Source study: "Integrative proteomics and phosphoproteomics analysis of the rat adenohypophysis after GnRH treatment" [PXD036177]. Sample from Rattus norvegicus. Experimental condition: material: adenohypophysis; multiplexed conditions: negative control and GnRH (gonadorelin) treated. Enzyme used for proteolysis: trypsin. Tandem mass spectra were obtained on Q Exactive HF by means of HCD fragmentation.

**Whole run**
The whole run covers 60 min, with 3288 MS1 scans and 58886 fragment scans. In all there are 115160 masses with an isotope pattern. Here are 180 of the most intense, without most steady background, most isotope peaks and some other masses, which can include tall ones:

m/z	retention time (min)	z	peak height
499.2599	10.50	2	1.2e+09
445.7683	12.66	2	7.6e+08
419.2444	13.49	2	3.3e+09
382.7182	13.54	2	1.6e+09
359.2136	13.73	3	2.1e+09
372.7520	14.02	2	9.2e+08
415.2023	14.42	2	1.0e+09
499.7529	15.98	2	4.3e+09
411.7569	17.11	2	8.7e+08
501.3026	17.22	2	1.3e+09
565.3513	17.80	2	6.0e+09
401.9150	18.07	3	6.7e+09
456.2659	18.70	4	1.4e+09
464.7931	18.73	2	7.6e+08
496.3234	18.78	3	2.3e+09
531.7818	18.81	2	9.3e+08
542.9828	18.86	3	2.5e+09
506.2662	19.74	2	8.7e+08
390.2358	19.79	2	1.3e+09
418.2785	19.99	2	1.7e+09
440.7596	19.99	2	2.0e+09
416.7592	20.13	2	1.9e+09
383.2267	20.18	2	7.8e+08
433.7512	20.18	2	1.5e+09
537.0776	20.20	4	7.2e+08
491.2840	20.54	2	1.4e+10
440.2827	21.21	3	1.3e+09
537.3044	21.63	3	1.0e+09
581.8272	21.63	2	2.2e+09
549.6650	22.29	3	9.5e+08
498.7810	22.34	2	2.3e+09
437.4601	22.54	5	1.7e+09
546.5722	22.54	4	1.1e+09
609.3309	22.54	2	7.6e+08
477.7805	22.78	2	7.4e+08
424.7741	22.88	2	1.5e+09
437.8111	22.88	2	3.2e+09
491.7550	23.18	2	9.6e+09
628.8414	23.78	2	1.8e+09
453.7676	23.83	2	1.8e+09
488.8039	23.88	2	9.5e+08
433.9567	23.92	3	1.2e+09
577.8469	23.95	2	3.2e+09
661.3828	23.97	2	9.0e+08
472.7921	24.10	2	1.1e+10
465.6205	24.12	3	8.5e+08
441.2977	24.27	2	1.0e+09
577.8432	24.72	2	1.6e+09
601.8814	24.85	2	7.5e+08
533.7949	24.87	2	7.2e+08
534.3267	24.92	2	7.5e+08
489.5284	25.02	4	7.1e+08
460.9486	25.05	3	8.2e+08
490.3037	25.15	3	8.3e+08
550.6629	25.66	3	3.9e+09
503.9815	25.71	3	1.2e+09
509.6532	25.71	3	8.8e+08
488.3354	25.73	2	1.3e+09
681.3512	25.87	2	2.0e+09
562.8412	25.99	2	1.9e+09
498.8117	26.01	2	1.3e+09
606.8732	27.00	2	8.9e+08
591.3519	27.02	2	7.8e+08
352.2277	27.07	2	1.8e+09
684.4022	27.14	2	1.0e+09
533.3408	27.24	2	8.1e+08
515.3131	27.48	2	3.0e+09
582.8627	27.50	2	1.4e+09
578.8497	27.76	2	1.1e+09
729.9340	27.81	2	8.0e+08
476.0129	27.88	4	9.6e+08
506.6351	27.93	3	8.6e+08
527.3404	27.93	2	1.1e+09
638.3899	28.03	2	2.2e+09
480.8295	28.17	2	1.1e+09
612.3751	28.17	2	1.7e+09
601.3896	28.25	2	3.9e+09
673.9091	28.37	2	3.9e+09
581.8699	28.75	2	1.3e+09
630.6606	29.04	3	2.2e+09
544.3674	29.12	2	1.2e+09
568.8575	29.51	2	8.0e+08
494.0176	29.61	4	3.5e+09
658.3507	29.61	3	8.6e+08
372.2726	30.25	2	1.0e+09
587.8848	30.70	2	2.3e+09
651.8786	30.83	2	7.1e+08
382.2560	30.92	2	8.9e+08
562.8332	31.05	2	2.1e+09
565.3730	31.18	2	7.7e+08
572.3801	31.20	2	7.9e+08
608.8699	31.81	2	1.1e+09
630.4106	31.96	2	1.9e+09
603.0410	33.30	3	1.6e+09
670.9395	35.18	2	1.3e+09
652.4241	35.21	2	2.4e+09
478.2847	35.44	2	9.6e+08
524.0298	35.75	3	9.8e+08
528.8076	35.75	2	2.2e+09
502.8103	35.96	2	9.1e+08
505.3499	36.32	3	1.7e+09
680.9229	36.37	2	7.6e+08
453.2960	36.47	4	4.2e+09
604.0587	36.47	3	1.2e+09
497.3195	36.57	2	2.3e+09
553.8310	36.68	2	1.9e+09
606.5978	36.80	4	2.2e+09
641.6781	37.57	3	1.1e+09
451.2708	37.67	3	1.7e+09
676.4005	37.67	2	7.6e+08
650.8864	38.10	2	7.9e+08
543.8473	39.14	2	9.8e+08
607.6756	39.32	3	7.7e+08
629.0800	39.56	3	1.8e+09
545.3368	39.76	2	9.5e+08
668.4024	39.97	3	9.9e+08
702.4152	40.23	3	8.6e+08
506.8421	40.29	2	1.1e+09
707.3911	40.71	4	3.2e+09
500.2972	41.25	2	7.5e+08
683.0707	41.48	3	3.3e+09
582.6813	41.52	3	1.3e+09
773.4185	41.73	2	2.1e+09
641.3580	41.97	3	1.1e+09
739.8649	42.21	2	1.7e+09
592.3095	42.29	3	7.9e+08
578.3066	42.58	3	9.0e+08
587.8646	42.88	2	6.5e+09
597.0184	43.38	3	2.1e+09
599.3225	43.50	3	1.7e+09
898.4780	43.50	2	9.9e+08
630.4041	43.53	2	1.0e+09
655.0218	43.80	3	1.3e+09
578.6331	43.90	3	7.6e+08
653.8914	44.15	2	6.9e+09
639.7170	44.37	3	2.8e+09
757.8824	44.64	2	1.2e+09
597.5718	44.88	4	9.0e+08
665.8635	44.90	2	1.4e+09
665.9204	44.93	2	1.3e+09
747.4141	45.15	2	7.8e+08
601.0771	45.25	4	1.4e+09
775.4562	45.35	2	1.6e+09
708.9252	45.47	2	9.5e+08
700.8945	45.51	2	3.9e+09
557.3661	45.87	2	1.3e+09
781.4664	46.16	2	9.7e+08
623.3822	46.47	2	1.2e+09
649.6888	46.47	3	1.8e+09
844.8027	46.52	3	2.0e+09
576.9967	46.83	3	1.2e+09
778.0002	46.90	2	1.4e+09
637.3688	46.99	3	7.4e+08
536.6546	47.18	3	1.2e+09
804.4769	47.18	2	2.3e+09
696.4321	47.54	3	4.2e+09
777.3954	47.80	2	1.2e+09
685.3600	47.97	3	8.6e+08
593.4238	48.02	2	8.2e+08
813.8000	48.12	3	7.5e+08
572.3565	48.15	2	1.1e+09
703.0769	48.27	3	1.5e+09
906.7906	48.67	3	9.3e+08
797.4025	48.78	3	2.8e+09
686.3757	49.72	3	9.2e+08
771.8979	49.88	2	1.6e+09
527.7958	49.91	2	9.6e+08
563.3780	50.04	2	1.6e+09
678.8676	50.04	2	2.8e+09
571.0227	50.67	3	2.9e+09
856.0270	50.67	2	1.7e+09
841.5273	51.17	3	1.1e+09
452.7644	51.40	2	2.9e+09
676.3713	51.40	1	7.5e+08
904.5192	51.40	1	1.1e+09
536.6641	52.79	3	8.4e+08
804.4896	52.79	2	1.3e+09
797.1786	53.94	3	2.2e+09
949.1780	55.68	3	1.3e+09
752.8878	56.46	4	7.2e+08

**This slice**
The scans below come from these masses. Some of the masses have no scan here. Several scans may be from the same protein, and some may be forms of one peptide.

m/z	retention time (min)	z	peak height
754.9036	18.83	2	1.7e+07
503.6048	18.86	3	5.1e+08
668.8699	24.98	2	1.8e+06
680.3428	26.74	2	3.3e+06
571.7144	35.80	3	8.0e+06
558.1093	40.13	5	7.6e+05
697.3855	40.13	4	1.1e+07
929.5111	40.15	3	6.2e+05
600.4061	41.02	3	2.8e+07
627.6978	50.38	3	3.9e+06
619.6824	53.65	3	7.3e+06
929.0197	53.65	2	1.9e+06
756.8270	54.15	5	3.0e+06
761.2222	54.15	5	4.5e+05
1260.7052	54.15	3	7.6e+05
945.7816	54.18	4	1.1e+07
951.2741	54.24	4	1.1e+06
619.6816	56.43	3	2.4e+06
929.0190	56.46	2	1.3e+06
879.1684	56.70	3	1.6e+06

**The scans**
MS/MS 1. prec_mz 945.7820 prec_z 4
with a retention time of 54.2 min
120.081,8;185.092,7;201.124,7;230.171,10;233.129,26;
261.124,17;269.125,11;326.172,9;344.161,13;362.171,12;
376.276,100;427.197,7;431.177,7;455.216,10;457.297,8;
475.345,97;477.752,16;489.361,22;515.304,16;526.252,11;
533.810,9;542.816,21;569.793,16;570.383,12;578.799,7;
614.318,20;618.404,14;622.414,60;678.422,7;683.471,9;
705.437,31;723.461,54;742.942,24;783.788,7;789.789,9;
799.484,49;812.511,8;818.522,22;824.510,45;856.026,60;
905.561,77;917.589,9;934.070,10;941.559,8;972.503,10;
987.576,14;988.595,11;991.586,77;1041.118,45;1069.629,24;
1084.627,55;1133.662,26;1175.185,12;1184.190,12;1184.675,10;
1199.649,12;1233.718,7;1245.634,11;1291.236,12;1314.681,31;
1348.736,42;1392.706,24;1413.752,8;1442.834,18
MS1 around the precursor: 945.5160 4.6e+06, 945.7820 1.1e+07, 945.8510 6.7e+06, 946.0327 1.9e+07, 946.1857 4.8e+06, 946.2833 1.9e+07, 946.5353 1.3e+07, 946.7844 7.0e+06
What each peak is: 376.276: y1, 475.345: y2, 991.586: b14^2, 905.561: b12^2, 856.026: b11^2, 622.414: y3, 1084.627: y7, 723.461: y4, 799.484: b10^2, 824.510: y5, 1041.118: b15^2, 1348.736: b21^2, 1314.681: y9, 1133.662: b17^2, 233.129: internal PY-CO, 742.942: b9^2, 1069.629: b16^2, 542.816: y7^2, 261.124: internal PY, 987.576: y6, 344.161: internal PYT-H2O, 362.171: internal PYT, 1175.185: b18-H2O^2, 1199.649: y8, 1291.236: b20^2, 1184.190: b18^2, 570.383: b3, 934.070: b13^2, 230.171: cleaved tag, 533.810: y7-H2O^2, 683.471: b4, 457.297: b2, 1413.752: y10, 120.081: immonium F, 941.559: b6, 812.511: b5, 201.124: internal TV, 678.422: b8^2, 1233.718: b19^2, 431.177: internal TVDD
Candidate peptides:
  (+229.16)-NIILEEGK(+229.16)EILVGDVGQTVDDPYTTFVK(+229.16) | 0.99
Protein: Cofilin-1 (Cfl1, P45592)

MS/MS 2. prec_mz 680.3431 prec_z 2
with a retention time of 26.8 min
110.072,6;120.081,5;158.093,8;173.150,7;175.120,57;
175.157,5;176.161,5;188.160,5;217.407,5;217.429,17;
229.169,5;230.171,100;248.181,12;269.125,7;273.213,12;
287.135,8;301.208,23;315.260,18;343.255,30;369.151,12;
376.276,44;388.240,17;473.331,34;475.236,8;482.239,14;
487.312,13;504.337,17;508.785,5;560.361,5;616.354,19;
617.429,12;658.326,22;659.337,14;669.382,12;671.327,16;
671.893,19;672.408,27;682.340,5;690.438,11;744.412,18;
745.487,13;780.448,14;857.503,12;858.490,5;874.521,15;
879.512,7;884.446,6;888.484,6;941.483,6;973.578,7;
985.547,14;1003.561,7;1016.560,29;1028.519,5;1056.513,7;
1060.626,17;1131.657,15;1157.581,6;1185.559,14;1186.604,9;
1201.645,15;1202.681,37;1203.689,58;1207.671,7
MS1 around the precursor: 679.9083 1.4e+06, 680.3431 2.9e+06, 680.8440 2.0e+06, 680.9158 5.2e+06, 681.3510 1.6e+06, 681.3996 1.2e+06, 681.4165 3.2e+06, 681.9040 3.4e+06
What each peak is: no assignments
Candidate peptides: none found
Seems to contain ions of: (+229.16)-ASVEQLQK(+229.16) (2+), giving 376.276: y1, 388.240: b2, 504.337: y2, 616.354: b4, 744.412: b5, 874.521: y5, 985.547: b7, 1060.626: y7

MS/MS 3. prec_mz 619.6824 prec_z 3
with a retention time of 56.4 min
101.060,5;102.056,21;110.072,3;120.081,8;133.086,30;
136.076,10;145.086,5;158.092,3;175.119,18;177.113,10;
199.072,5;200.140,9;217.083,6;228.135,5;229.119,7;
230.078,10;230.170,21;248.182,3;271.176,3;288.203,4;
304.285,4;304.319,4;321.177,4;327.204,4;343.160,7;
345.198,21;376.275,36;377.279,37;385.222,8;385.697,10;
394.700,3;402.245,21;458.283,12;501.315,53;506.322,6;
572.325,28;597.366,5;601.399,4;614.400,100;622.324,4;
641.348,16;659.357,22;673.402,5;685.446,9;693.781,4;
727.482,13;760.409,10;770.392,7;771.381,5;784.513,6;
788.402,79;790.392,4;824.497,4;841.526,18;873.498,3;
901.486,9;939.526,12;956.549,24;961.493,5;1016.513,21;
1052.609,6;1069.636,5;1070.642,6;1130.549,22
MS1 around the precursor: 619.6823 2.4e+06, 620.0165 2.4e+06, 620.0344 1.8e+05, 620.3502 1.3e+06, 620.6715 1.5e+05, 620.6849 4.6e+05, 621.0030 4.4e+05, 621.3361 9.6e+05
What each peak is: 614.400: y5, 788.402: b5, 501.315: y4, 572.325: b3, 956.549: y8, 659.357: b4, 1130.549: b8, 1016.513: b7, 345.198: b1, 102.056: immonium E, 230.170: cleaved tag, 402.245: y3, 841.526: y7, 175.119: y1, 641.348: b4-H2O, 727.482: y6, 939.526: y8-NH3, 458.283: b2, 760.409: a5, 230.078: internal DN, 200.140: internal LN-CO, 901.486: b6, 385.222: y3-NH3, 343.160: internal IDN, 229.119: internal ID, 770.392: b5-H2O, 217.083: internal SE, 1052.609: y9-NH3, 1070.642: y9+i, 199.072: internal SE-H2O, 771.381: b5-NH3, 228.135: internal LN, 597.366: y5-NH3, 1069.636: y9, 288.203: y2, 327.204: internal LVN, 824.497: y7-NH3, 271.176: y2-NH3, 158.092: y1-NH3
Candidate peptides:
  (+229.16)-N(+0.98)LNSEIDNILVNLR | 0.99
Protein: Trifunctional enzyme subunit alpha, mitochondrial (Hadha, Q64428)

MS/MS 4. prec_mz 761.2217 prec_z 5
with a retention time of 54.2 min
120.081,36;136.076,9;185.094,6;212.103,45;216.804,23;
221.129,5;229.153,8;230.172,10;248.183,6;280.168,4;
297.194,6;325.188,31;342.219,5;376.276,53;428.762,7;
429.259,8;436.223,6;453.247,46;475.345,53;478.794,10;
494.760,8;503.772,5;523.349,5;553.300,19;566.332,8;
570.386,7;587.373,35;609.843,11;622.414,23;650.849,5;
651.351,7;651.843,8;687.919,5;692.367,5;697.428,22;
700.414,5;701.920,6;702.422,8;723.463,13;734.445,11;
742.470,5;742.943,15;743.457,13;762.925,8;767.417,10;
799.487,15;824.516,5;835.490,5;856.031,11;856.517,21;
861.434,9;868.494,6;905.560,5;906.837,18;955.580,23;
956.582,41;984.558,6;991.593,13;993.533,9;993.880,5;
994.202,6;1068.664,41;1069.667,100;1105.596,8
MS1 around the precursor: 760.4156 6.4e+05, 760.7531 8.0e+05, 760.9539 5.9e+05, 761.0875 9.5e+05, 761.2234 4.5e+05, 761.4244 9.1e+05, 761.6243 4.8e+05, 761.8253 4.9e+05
What each peak is: 475.345: y2, 376.276: y1, 120.081: immonium F, 622.414: y3, 799.487: b10^2, 742.943: b9^2, 991.593: b14^2, 723.463: y4, 856.031: b11^2, 230.172: cleaved tag, 136.076: immonium Y, 861.434: y13^2, 570.386: b3, 905.560: b12^2, 824.516: y5
Candidate peptides:
  (+229.16)-NIILEEGK(+229.16)EILVGDVGQTVDDPYTTFVK(+229.16), carrying a sodium ion in place of a proton (+21.982 Da) at an undetermined site | 0.40
Protein: Cofilin-1 (Cfl1, P45592), if the peptide is right

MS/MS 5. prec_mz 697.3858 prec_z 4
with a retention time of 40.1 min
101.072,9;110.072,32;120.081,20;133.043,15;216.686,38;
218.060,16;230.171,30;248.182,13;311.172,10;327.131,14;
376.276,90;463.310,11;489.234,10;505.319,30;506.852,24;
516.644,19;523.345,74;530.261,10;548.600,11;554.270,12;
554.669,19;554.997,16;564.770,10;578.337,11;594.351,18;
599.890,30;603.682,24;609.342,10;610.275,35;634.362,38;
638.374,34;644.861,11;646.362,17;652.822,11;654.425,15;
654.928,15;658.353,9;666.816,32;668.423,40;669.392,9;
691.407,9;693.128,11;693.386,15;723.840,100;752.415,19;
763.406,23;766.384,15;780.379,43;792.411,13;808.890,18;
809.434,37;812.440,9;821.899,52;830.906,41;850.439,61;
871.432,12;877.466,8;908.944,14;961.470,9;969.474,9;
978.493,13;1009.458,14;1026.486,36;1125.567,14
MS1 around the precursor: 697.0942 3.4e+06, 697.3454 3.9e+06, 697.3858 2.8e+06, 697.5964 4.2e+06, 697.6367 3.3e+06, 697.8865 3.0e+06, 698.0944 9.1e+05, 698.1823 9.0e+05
What each peak is: 376.276: y1, 850.439: y5, 668.423: b7^2, 634.362: y3, 110.072: immonium H, 505.319: y2, 230.171: cleaved tag, 599.890: b6^2, 603.682: b11^3, 506.852: b5^2, 763.406: y4, 120.081: immonium F, 516.644: b9^3, 646.362: b12^3, 1125.567: y7, 327.131: internal PDN, 978.493: y6, 693.128: precursor-NH3^4, 530.261: y11^3, 961.470: y6-NH3, 101.072: immonium Q
Candidate peptides:
  (+229.16)-K(+229.16)LALQWHPDNFQSEEEK(+229.16) | 0.99
Protein: DnaJ homolog subfamily C member 3 (Dnajc3, Q9R0T3)
Another precursor seems to contribute: (+229.16)-DRVPDSC(+57.02)C(+57.02)INITVGC(+57.02)GNDFK(+229.16) (4+), giving 523.345: y2, 638.374: y3, 752.415: y4, 809.434: y5, 969.474: y6, 1026.486: y7

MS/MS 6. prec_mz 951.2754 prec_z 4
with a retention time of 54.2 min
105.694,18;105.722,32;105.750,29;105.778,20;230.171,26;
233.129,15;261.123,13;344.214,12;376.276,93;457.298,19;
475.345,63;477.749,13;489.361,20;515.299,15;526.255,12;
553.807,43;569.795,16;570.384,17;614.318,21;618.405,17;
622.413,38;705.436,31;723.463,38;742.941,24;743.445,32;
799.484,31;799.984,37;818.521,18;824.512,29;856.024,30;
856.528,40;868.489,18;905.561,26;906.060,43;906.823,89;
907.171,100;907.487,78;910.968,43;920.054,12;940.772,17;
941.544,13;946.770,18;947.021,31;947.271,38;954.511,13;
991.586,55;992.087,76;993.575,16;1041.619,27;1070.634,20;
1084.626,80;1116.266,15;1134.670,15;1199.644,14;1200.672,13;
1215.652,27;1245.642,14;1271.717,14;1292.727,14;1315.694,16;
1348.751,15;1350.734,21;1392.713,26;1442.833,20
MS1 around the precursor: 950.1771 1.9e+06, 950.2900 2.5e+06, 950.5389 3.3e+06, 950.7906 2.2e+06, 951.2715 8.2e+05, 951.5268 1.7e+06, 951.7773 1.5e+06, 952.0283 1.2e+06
Relative to scan 1, this peptide measures about 21.97 Da heavier. Recurring here: scan 1's b12^2, b14^2, y1, y2, y3, y4, y5 and y7.
What each peak is: 376.276: y1, 1084.626: y7, 992.087: b14^2+i, 475.345: y2, 991.586: b14^2, 906.060: b12^2+i, 910.968: y14^2, 856.528: b11^2+i, 622.413: y3, 723.463: y4, 947.271: precursor-NH3^4+i, 799.984: b10^2+i, 743.445: b9^2+i, 947.021: precursor-NH3^4, 799.484: b10^2, 856.024: b11^2, 824.512: y5, 230.171: cleaved tag, 905.561: b12^2, 742.941: b9^2, 1350.734: b21-H2O^2, 457.298: b2, 946.770: precursor-H2O^4, 570.384: b3, 941.544: b6, 954.511: y22^3, 344.214: b1
Candidate peptides:
  (+229.16)-NIILEEGK(+229.16)EILVGDVGQTVDDPYTTFVK(+229.16) with a sodium ion in place of a proton (+21.982 Da); the site is not settled | 0.90
Protein: Cofilin-1 (Cfl1, P45592)

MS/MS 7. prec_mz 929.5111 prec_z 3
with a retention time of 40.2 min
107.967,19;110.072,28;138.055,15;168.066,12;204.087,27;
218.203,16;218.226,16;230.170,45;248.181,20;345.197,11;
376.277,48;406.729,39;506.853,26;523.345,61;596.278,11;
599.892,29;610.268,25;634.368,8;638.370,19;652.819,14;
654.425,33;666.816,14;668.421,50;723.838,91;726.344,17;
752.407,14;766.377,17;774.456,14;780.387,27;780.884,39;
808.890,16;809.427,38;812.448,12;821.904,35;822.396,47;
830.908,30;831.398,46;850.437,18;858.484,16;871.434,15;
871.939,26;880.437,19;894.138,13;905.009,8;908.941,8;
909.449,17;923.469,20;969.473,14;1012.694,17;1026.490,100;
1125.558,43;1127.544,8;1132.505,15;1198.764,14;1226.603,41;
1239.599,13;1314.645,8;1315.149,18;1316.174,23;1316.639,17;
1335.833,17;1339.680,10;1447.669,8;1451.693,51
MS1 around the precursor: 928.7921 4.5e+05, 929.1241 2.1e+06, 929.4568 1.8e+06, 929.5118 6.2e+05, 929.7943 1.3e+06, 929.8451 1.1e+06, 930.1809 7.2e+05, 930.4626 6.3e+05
The same neutral mass as scan 5, at another charge and at about the same time. The peaks in common include scan 5's b5^2, b6^2, b7^2, y1, y3, y5 and y7.
What each peak is: 1451.693: y10, 668.421: b7^2, 376.277: y1, 230.170: cleaved tag, 1125.558: y7, 599.892: b6^2, 110.072: immonium H, 506.853: b5^2, 850.437: y5, 1335.833: b7, 726.344: y10^2, 1012.694: b5, 1198.764: b6, 774.456: b9^2, 1239.599: y8, 634.368: y3, 905.009: b11^2
Candidate peptides:
  (+229.16)-K(+229.16)LALQWHPDNFQSEEEK(+229.16) | 0.99
Protein: DnaJ homolog subfamily C member 3 (Dnajc3, Q9R0T3)
Another precursor seems to contribute: (+229.16)-DRVPDSC(+57.02)C(+57.02)INITVGC(+57.02)GNDFK(+229.16) (3+), giving 523.345: y2, 638.370: y3, 812.448: b5, 969.473: y6, 1026.490: y7, 1226.603: y9

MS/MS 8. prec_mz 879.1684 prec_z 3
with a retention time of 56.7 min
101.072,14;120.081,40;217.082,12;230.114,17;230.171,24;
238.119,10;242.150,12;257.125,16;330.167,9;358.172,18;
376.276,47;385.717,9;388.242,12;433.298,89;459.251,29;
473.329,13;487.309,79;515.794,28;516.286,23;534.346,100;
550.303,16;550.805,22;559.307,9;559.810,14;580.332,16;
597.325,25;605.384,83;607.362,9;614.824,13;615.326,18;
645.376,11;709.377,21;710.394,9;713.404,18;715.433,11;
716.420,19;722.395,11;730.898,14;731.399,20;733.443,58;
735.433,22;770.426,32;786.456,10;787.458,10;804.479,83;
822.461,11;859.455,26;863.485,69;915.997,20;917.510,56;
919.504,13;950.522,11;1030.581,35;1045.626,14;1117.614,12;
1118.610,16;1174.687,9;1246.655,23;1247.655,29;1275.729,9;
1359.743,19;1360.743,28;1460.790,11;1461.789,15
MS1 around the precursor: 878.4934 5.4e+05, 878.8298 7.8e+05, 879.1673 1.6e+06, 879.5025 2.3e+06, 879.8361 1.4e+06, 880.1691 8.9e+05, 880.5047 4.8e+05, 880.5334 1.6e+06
What each peak is: 863.485: b6, 376.276: y1, 120.081: immonium F, 230.171: cleaved tag, 735.433: b5, 709.377: y4, 580.332: y3, 1118.610: b9, 101.072: immonium Q, 645.376: y4-CH4SO, 950.522: y6, 822.461: y5
Candidate peptides:
  (+229.16)-FSSALQPGTLLDLLQIEGM(+15.99)K(+229.16) | 0.90
Protein: Vacuolar protein sorting 37C (Yeast) (Predicted) (Vps37c, M0R461)

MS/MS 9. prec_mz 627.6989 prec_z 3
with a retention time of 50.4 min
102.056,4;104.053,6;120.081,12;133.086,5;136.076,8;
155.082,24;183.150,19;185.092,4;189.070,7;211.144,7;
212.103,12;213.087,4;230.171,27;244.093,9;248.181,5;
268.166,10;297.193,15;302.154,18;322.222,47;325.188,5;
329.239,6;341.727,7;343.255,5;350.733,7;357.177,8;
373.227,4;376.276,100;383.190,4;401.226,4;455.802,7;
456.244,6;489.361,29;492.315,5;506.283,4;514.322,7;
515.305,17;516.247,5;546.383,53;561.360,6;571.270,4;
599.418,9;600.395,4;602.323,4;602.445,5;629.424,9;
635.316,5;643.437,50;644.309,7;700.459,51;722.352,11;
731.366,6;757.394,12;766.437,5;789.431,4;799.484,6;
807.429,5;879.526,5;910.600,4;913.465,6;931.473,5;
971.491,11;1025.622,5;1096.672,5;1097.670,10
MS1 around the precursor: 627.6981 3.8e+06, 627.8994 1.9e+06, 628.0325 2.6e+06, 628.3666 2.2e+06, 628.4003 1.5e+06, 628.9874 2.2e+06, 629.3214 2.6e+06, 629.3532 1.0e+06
What each peak is: 376.276: y1, 546.383: y3, 700.459: y5, 643.437: y4, 322.222: y4^2, 489.361: y2, 230.171: cleaved tag, 155.082: internal GP, 183.150: internal PL-CO, 302.154: b3, 757.394: b7, 212.103: internal GPG, 971.491: b9, 268.166: internal PLG, 244.093: internal DQ, 357.177: internal DQL, 189.070: b2, 350.733: y5^2, 455.802: y7^2, 211.144: internal PL, 644.309: b6, 104.053: immonium M, 456.244: internal LVDQ, 325.188: internal LGPG, 1025.622: y8, 516.247: b5, 910.600: y7, 213.087: internal DP, 401.226: b4, 373.227: a4, 185.092: internal DP-CO
Candidate peptides:
  MGLVDQLVDPLGPGIK(+229.16) | 0.99
Protein: Trifunctional enzyme subunit alpha, mitochondrial (Hadha, Q64428)

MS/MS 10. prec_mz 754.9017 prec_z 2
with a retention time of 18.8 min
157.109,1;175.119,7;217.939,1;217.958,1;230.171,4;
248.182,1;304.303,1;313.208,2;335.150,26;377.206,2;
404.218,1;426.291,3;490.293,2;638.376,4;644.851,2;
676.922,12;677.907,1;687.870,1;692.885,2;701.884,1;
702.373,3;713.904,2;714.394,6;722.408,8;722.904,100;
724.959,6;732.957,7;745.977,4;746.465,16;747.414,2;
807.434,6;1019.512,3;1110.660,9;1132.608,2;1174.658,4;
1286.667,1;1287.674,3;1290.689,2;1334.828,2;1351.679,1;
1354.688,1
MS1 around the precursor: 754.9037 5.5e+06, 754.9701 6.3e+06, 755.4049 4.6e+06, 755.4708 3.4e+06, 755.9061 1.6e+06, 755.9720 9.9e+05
What each peak is: 722.904: precursor-CH4SO^2, 335.150: y2, 1110.660: b6-CH4SO, 175.119: y1, 807.434: y4, 1174.658: b6, 638.376: b4-CH4SO, 230.171: cleaved tag, 1019.512: y6, 702.373: b4, 426.291: b2-CH4SO, 1132.608: y7, 377.206: b1, 490.293: b2, 157.109: y1-H2O, 404.218: y4^2
Candidate peptides:
  (+229.16)-M(+15.99)LPDK(+229.16)DC(+57.02)R | 0.99
Protein: Cofilin-1 (Cfl1, P45592)

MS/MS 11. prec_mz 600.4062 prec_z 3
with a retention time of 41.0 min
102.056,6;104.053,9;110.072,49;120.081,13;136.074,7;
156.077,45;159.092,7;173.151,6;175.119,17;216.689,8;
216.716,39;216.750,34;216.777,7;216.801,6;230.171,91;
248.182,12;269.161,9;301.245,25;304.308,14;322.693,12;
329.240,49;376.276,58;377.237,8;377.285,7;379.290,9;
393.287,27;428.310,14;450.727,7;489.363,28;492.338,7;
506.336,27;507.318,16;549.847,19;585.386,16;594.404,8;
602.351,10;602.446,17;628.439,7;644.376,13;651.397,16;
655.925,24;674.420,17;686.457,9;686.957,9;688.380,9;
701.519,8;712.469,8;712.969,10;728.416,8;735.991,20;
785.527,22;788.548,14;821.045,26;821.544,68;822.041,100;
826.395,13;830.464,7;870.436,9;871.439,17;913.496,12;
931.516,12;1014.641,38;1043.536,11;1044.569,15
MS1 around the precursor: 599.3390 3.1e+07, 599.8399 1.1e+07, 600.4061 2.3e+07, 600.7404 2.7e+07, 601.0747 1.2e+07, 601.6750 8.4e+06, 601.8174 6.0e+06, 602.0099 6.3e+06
What each peak is: 230.171: cleaved tag, 376.276: y1, 329.240: b1, 1014.641: y7, 489.363: y2, 393.287: b3^2, 506.336: b5^2, 301.245: a1, 655.925: b8^2, 735.991: y9^2, 549.847: b6^2, 602.446: y3, 788.548: y5, 428.310: b2, 712.969: b9^2+i, 686.957: y8^2+i, 686.457: y8^2, 594.404: precursor-H2O^3, 701.519: y4, 712.469: b9^2, 102.056: immonium E
Candidate peptides:
  (+229.16)-VVK(+229.16)PESVLIK(+229.16) | 0.99
Protein: Symplekin scaffold protein (Sympk, A0A0G2K1E5)

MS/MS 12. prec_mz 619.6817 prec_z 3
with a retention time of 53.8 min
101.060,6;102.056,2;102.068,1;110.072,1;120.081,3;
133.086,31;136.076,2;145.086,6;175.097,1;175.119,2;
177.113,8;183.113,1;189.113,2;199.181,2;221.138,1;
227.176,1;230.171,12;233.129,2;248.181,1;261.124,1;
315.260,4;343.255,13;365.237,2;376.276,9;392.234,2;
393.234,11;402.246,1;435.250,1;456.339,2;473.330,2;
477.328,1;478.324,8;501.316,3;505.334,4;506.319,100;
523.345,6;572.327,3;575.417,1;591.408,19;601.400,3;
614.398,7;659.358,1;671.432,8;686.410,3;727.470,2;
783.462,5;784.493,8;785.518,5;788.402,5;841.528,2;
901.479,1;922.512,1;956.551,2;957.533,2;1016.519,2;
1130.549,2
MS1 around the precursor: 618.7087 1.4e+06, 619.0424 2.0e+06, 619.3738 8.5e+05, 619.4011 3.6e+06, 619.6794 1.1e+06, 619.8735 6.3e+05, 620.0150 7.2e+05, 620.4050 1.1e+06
What each peak is: 230.171: cleaved tag, 614.398: y5, 788.402: b5, 501.316: y4, 572.327: b3, 1016.519: b7, 956.551: y8, 175.119: y1, 102.056: immonium E, 1130.549: b8, 841.528: y7, 402.246: y3, 659.358: b4, 901.479: b6
Candidate peptides:
  (+229.16)-NLN(+0.98)SEIDNILVNLR | 0.45
  (+229.16)-N(+0.98)LNSEIDNILVNLR | 0.40
The doubt is over which residue is modified.
Protein: Trifunctional enzyme subunit alpha, mitochondrial (Hadha, Q64428)

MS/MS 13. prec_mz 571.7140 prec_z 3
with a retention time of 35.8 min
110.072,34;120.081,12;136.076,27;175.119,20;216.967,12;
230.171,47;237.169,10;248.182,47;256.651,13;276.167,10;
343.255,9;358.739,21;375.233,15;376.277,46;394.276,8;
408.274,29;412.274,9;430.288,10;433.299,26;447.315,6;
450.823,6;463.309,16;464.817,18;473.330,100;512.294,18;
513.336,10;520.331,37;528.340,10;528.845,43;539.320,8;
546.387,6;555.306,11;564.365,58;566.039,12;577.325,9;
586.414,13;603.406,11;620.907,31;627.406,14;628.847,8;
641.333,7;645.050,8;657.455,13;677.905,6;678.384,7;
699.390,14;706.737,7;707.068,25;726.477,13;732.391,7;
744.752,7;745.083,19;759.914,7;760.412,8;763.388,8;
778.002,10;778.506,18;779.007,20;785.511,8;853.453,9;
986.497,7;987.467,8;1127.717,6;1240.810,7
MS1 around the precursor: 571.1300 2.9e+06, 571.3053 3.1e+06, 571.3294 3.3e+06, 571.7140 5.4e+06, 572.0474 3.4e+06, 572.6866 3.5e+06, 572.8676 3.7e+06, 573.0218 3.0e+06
What each peak is: 473.330: y2, 564.365: b6^2, 230.171: cleaved tag, 376.277: y1, 528.845: b5^2, 520.331: b5-NH3^2, 620.907: b7^2, 408.274: b3^2, 358.739: b2^2, 464.817: b4^2, 657.455: y4, 586.414: y3, 566.039: precursor-NH3^3, 237.169: y2^2, 785.511: y5, 1240.810: b7, 1127.717: b6
Candidate peptides:
  (+229.16)-K(+229.16)EVIQALPK(+229.16) | 0.99
Protein: Symplekin scaffold protein (Sympk, A0A0G2K1E5)

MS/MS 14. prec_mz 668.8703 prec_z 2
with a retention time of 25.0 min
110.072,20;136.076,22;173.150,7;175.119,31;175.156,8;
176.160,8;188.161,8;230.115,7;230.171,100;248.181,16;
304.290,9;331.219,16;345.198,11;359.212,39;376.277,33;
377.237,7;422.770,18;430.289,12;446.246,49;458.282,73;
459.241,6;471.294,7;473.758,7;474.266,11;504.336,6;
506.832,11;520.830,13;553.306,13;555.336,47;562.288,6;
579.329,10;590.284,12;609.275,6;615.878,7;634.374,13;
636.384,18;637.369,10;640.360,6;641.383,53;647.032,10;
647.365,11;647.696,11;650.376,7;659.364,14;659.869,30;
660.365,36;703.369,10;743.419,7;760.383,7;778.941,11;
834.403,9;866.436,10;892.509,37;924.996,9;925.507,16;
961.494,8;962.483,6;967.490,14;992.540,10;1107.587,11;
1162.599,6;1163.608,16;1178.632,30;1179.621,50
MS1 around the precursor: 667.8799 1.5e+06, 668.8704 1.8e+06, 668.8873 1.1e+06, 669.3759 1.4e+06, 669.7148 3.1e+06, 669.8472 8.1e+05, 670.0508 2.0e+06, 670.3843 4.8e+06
What each peak is: 230.171: cleaved tag, 660.365: precursor-H2O^2+i, 376.277: y1, 659.869: precursor-H2O^2, 634.374: y4, 590.284: b3, 345.198: b1, 992.540: y7, 703.369: b4, 760.383: b5, 459.241: b2, 562.288: a3
Candidate peptides:
  (+229.16)-DNMLGSNK(+229.16) | 0.99
Protein: RCG23322, isoform CRA_a (Ppp4r3b, A6JQA6)

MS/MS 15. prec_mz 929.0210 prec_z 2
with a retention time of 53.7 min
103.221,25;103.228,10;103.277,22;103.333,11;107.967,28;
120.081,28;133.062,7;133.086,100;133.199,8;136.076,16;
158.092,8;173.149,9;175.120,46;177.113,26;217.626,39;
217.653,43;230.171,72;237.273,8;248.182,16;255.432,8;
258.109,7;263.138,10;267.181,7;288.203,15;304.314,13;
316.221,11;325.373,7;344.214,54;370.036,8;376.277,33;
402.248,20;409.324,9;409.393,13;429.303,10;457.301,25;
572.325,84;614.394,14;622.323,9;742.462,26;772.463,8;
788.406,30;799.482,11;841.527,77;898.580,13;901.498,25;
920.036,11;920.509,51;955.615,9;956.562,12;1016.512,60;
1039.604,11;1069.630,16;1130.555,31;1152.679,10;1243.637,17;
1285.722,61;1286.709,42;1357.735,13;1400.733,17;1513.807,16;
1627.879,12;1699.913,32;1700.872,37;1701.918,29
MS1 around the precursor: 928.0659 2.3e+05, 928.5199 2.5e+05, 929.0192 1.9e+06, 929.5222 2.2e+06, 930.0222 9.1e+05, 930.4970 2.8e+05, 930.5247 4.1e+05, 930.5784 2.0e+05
Same neutral mass as scan 3, in a different charge state, but 3 min earlier. A modification may sit on another residue here, which would move the fragments between the two sites. Shared peaks include scan 3's b8, y1, y2, y3, y5, y7, y8 and y9.
What each peak is: 572.325: b3, 841.527: y7, 230.171: cleaved tag, 1285.722: y11, 1016.512: b7, 344.214: b1, 920.509: precursor-NH3^2, 175.120: y1, 1130.555: b8, 788.406: b5, 901.498: b6, 457.301: b2, 402.248: y3, 1243.637: b9, 1400.733: y12, 1513.807: y13, 1069.630: y9, 288.203: y2, 614.394: y5, 956.562: y8, 316.221: a1, 429.303: a2, 158.092: y1-NH3
Candidate peptides:
  (+229.16)-NLN(+0.98)SEIDNILVNLR | 0.99
Protein: Trifunctional enzyme subunit alpha, mitochondrial (Hadha, Q64428)

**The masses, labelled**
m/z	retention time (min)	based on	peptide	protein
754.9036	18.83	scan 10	(+229.16)-M(+15.99)LPDK(+229.16)DC(+57.02)R	Cfl1
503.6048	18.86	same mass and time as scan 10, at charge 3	(+229.16)-M(+15.99)LPDK(+229.16)DC(+57.02)R	Cfl1
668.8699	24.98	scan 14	(+229.16)-DNMLGSNK(+229.16)	Ppp4r3b
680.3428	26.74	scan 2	unlabelled	-
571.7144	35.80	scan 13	(+229.16)-K(+229.16)EVIQALPK(+229.16)	Sympk
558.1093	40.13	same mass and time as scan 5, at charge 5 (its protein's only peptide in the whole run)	(+229.16)-K(+229.16)LALQWHPDNFQSEEEK(+229.16)	Dnajc3 (rests on one peptide)
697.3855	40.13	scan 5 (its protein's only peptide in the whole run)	(+229.16)-K(+229.16)LALQWHPDNFQSEEEK(+229.16)	Dnajc3 (rests on one peptide)
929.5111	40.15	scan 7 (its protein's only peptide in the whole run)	(+229.16)-K(+229.16)LALQWHPDNFQSEEEK(+229.16)	Dnajc3 (rests on one peptide)
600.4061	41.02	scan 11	(+229.16)-VVK(+229.16)PESVLIK(+229.16)	Sympk
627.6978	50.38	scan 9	MGLVDQLVDPLGPGIK(+229.16)	Hadha
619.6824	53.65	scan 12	(+229.16)-NLN(+0.98)SEIDNILVNLR (site uncertain)	Hadha
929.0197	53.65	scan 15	(+229.16)-NLN(+0.98)SEIDNILVNLR	Hadha
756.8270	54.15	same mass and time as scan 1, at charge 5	(+229.16)-NIILEEGK(+229.16)EILVGDVGQTVDDPYTTFVK(+229.16)	Cfl1
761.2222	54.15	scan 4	(+229.16)-NIILEEGK(+229.16)EILVGDVGQTVDDPYTTFVK(+229.16), carrying a sodium ion in place of a proton (+21.982 Da) at an undetermined site (only a guess)	Cfl1, if the peptide is right
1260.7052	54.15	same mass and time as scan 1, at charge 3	(+229.16)-NIILEEGK(+229.16)EILVGDVGQTVDDPYTTFVK(+229.16)	Cfl1
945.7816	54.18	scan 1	(+229.16)-NIILEEGK(+229.16)EILVGDVGQTVDDPYTTFVK(+229.16)	Cfl1
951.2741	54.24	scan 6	(+229.16)-NIILEEGK(+229.16)EILVGDVGQTVDDPYTTFVK(+229.16) + a sodium ion in place of a proton (+21.982 Da) (site open)	Cfl1
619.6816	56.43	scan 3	(+229.16)-N(+0.98)LNSEIDNILVNLR	Hadha
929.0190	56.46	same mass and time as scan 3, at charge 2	(+229.16)-N(+0.98)LNSEIDNILVNLR	Hadha
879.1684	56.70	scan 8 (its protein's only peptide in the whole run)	(+229.16)-FSSALQPGTLLDLLQIEGM(+15.99)K(+229.16)	Vps37c (rests on one peptide)

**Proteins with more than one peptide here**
- Scans 1, 6 and 10: 2 peptides of Cofilin-1 (Cfl1, P45592). These scans cover residues 46-81 of its 166 residues. Scan 4 may belong here too.
- Scans 3, 9, 12 and 15: 2 peptides of Trifunctional enzyme subunit alpha, mitochondrial (Hadha, Q64428). These scans cover residues 215-230 and 647-660 of its 763 residues.
- Scans 11 and 13: 2 peptides of Symplekin scaffold protein (Sympk, A0A0G2K1E5). These scans cover residues 599-608 and 1019-1027 of its 1398 residues.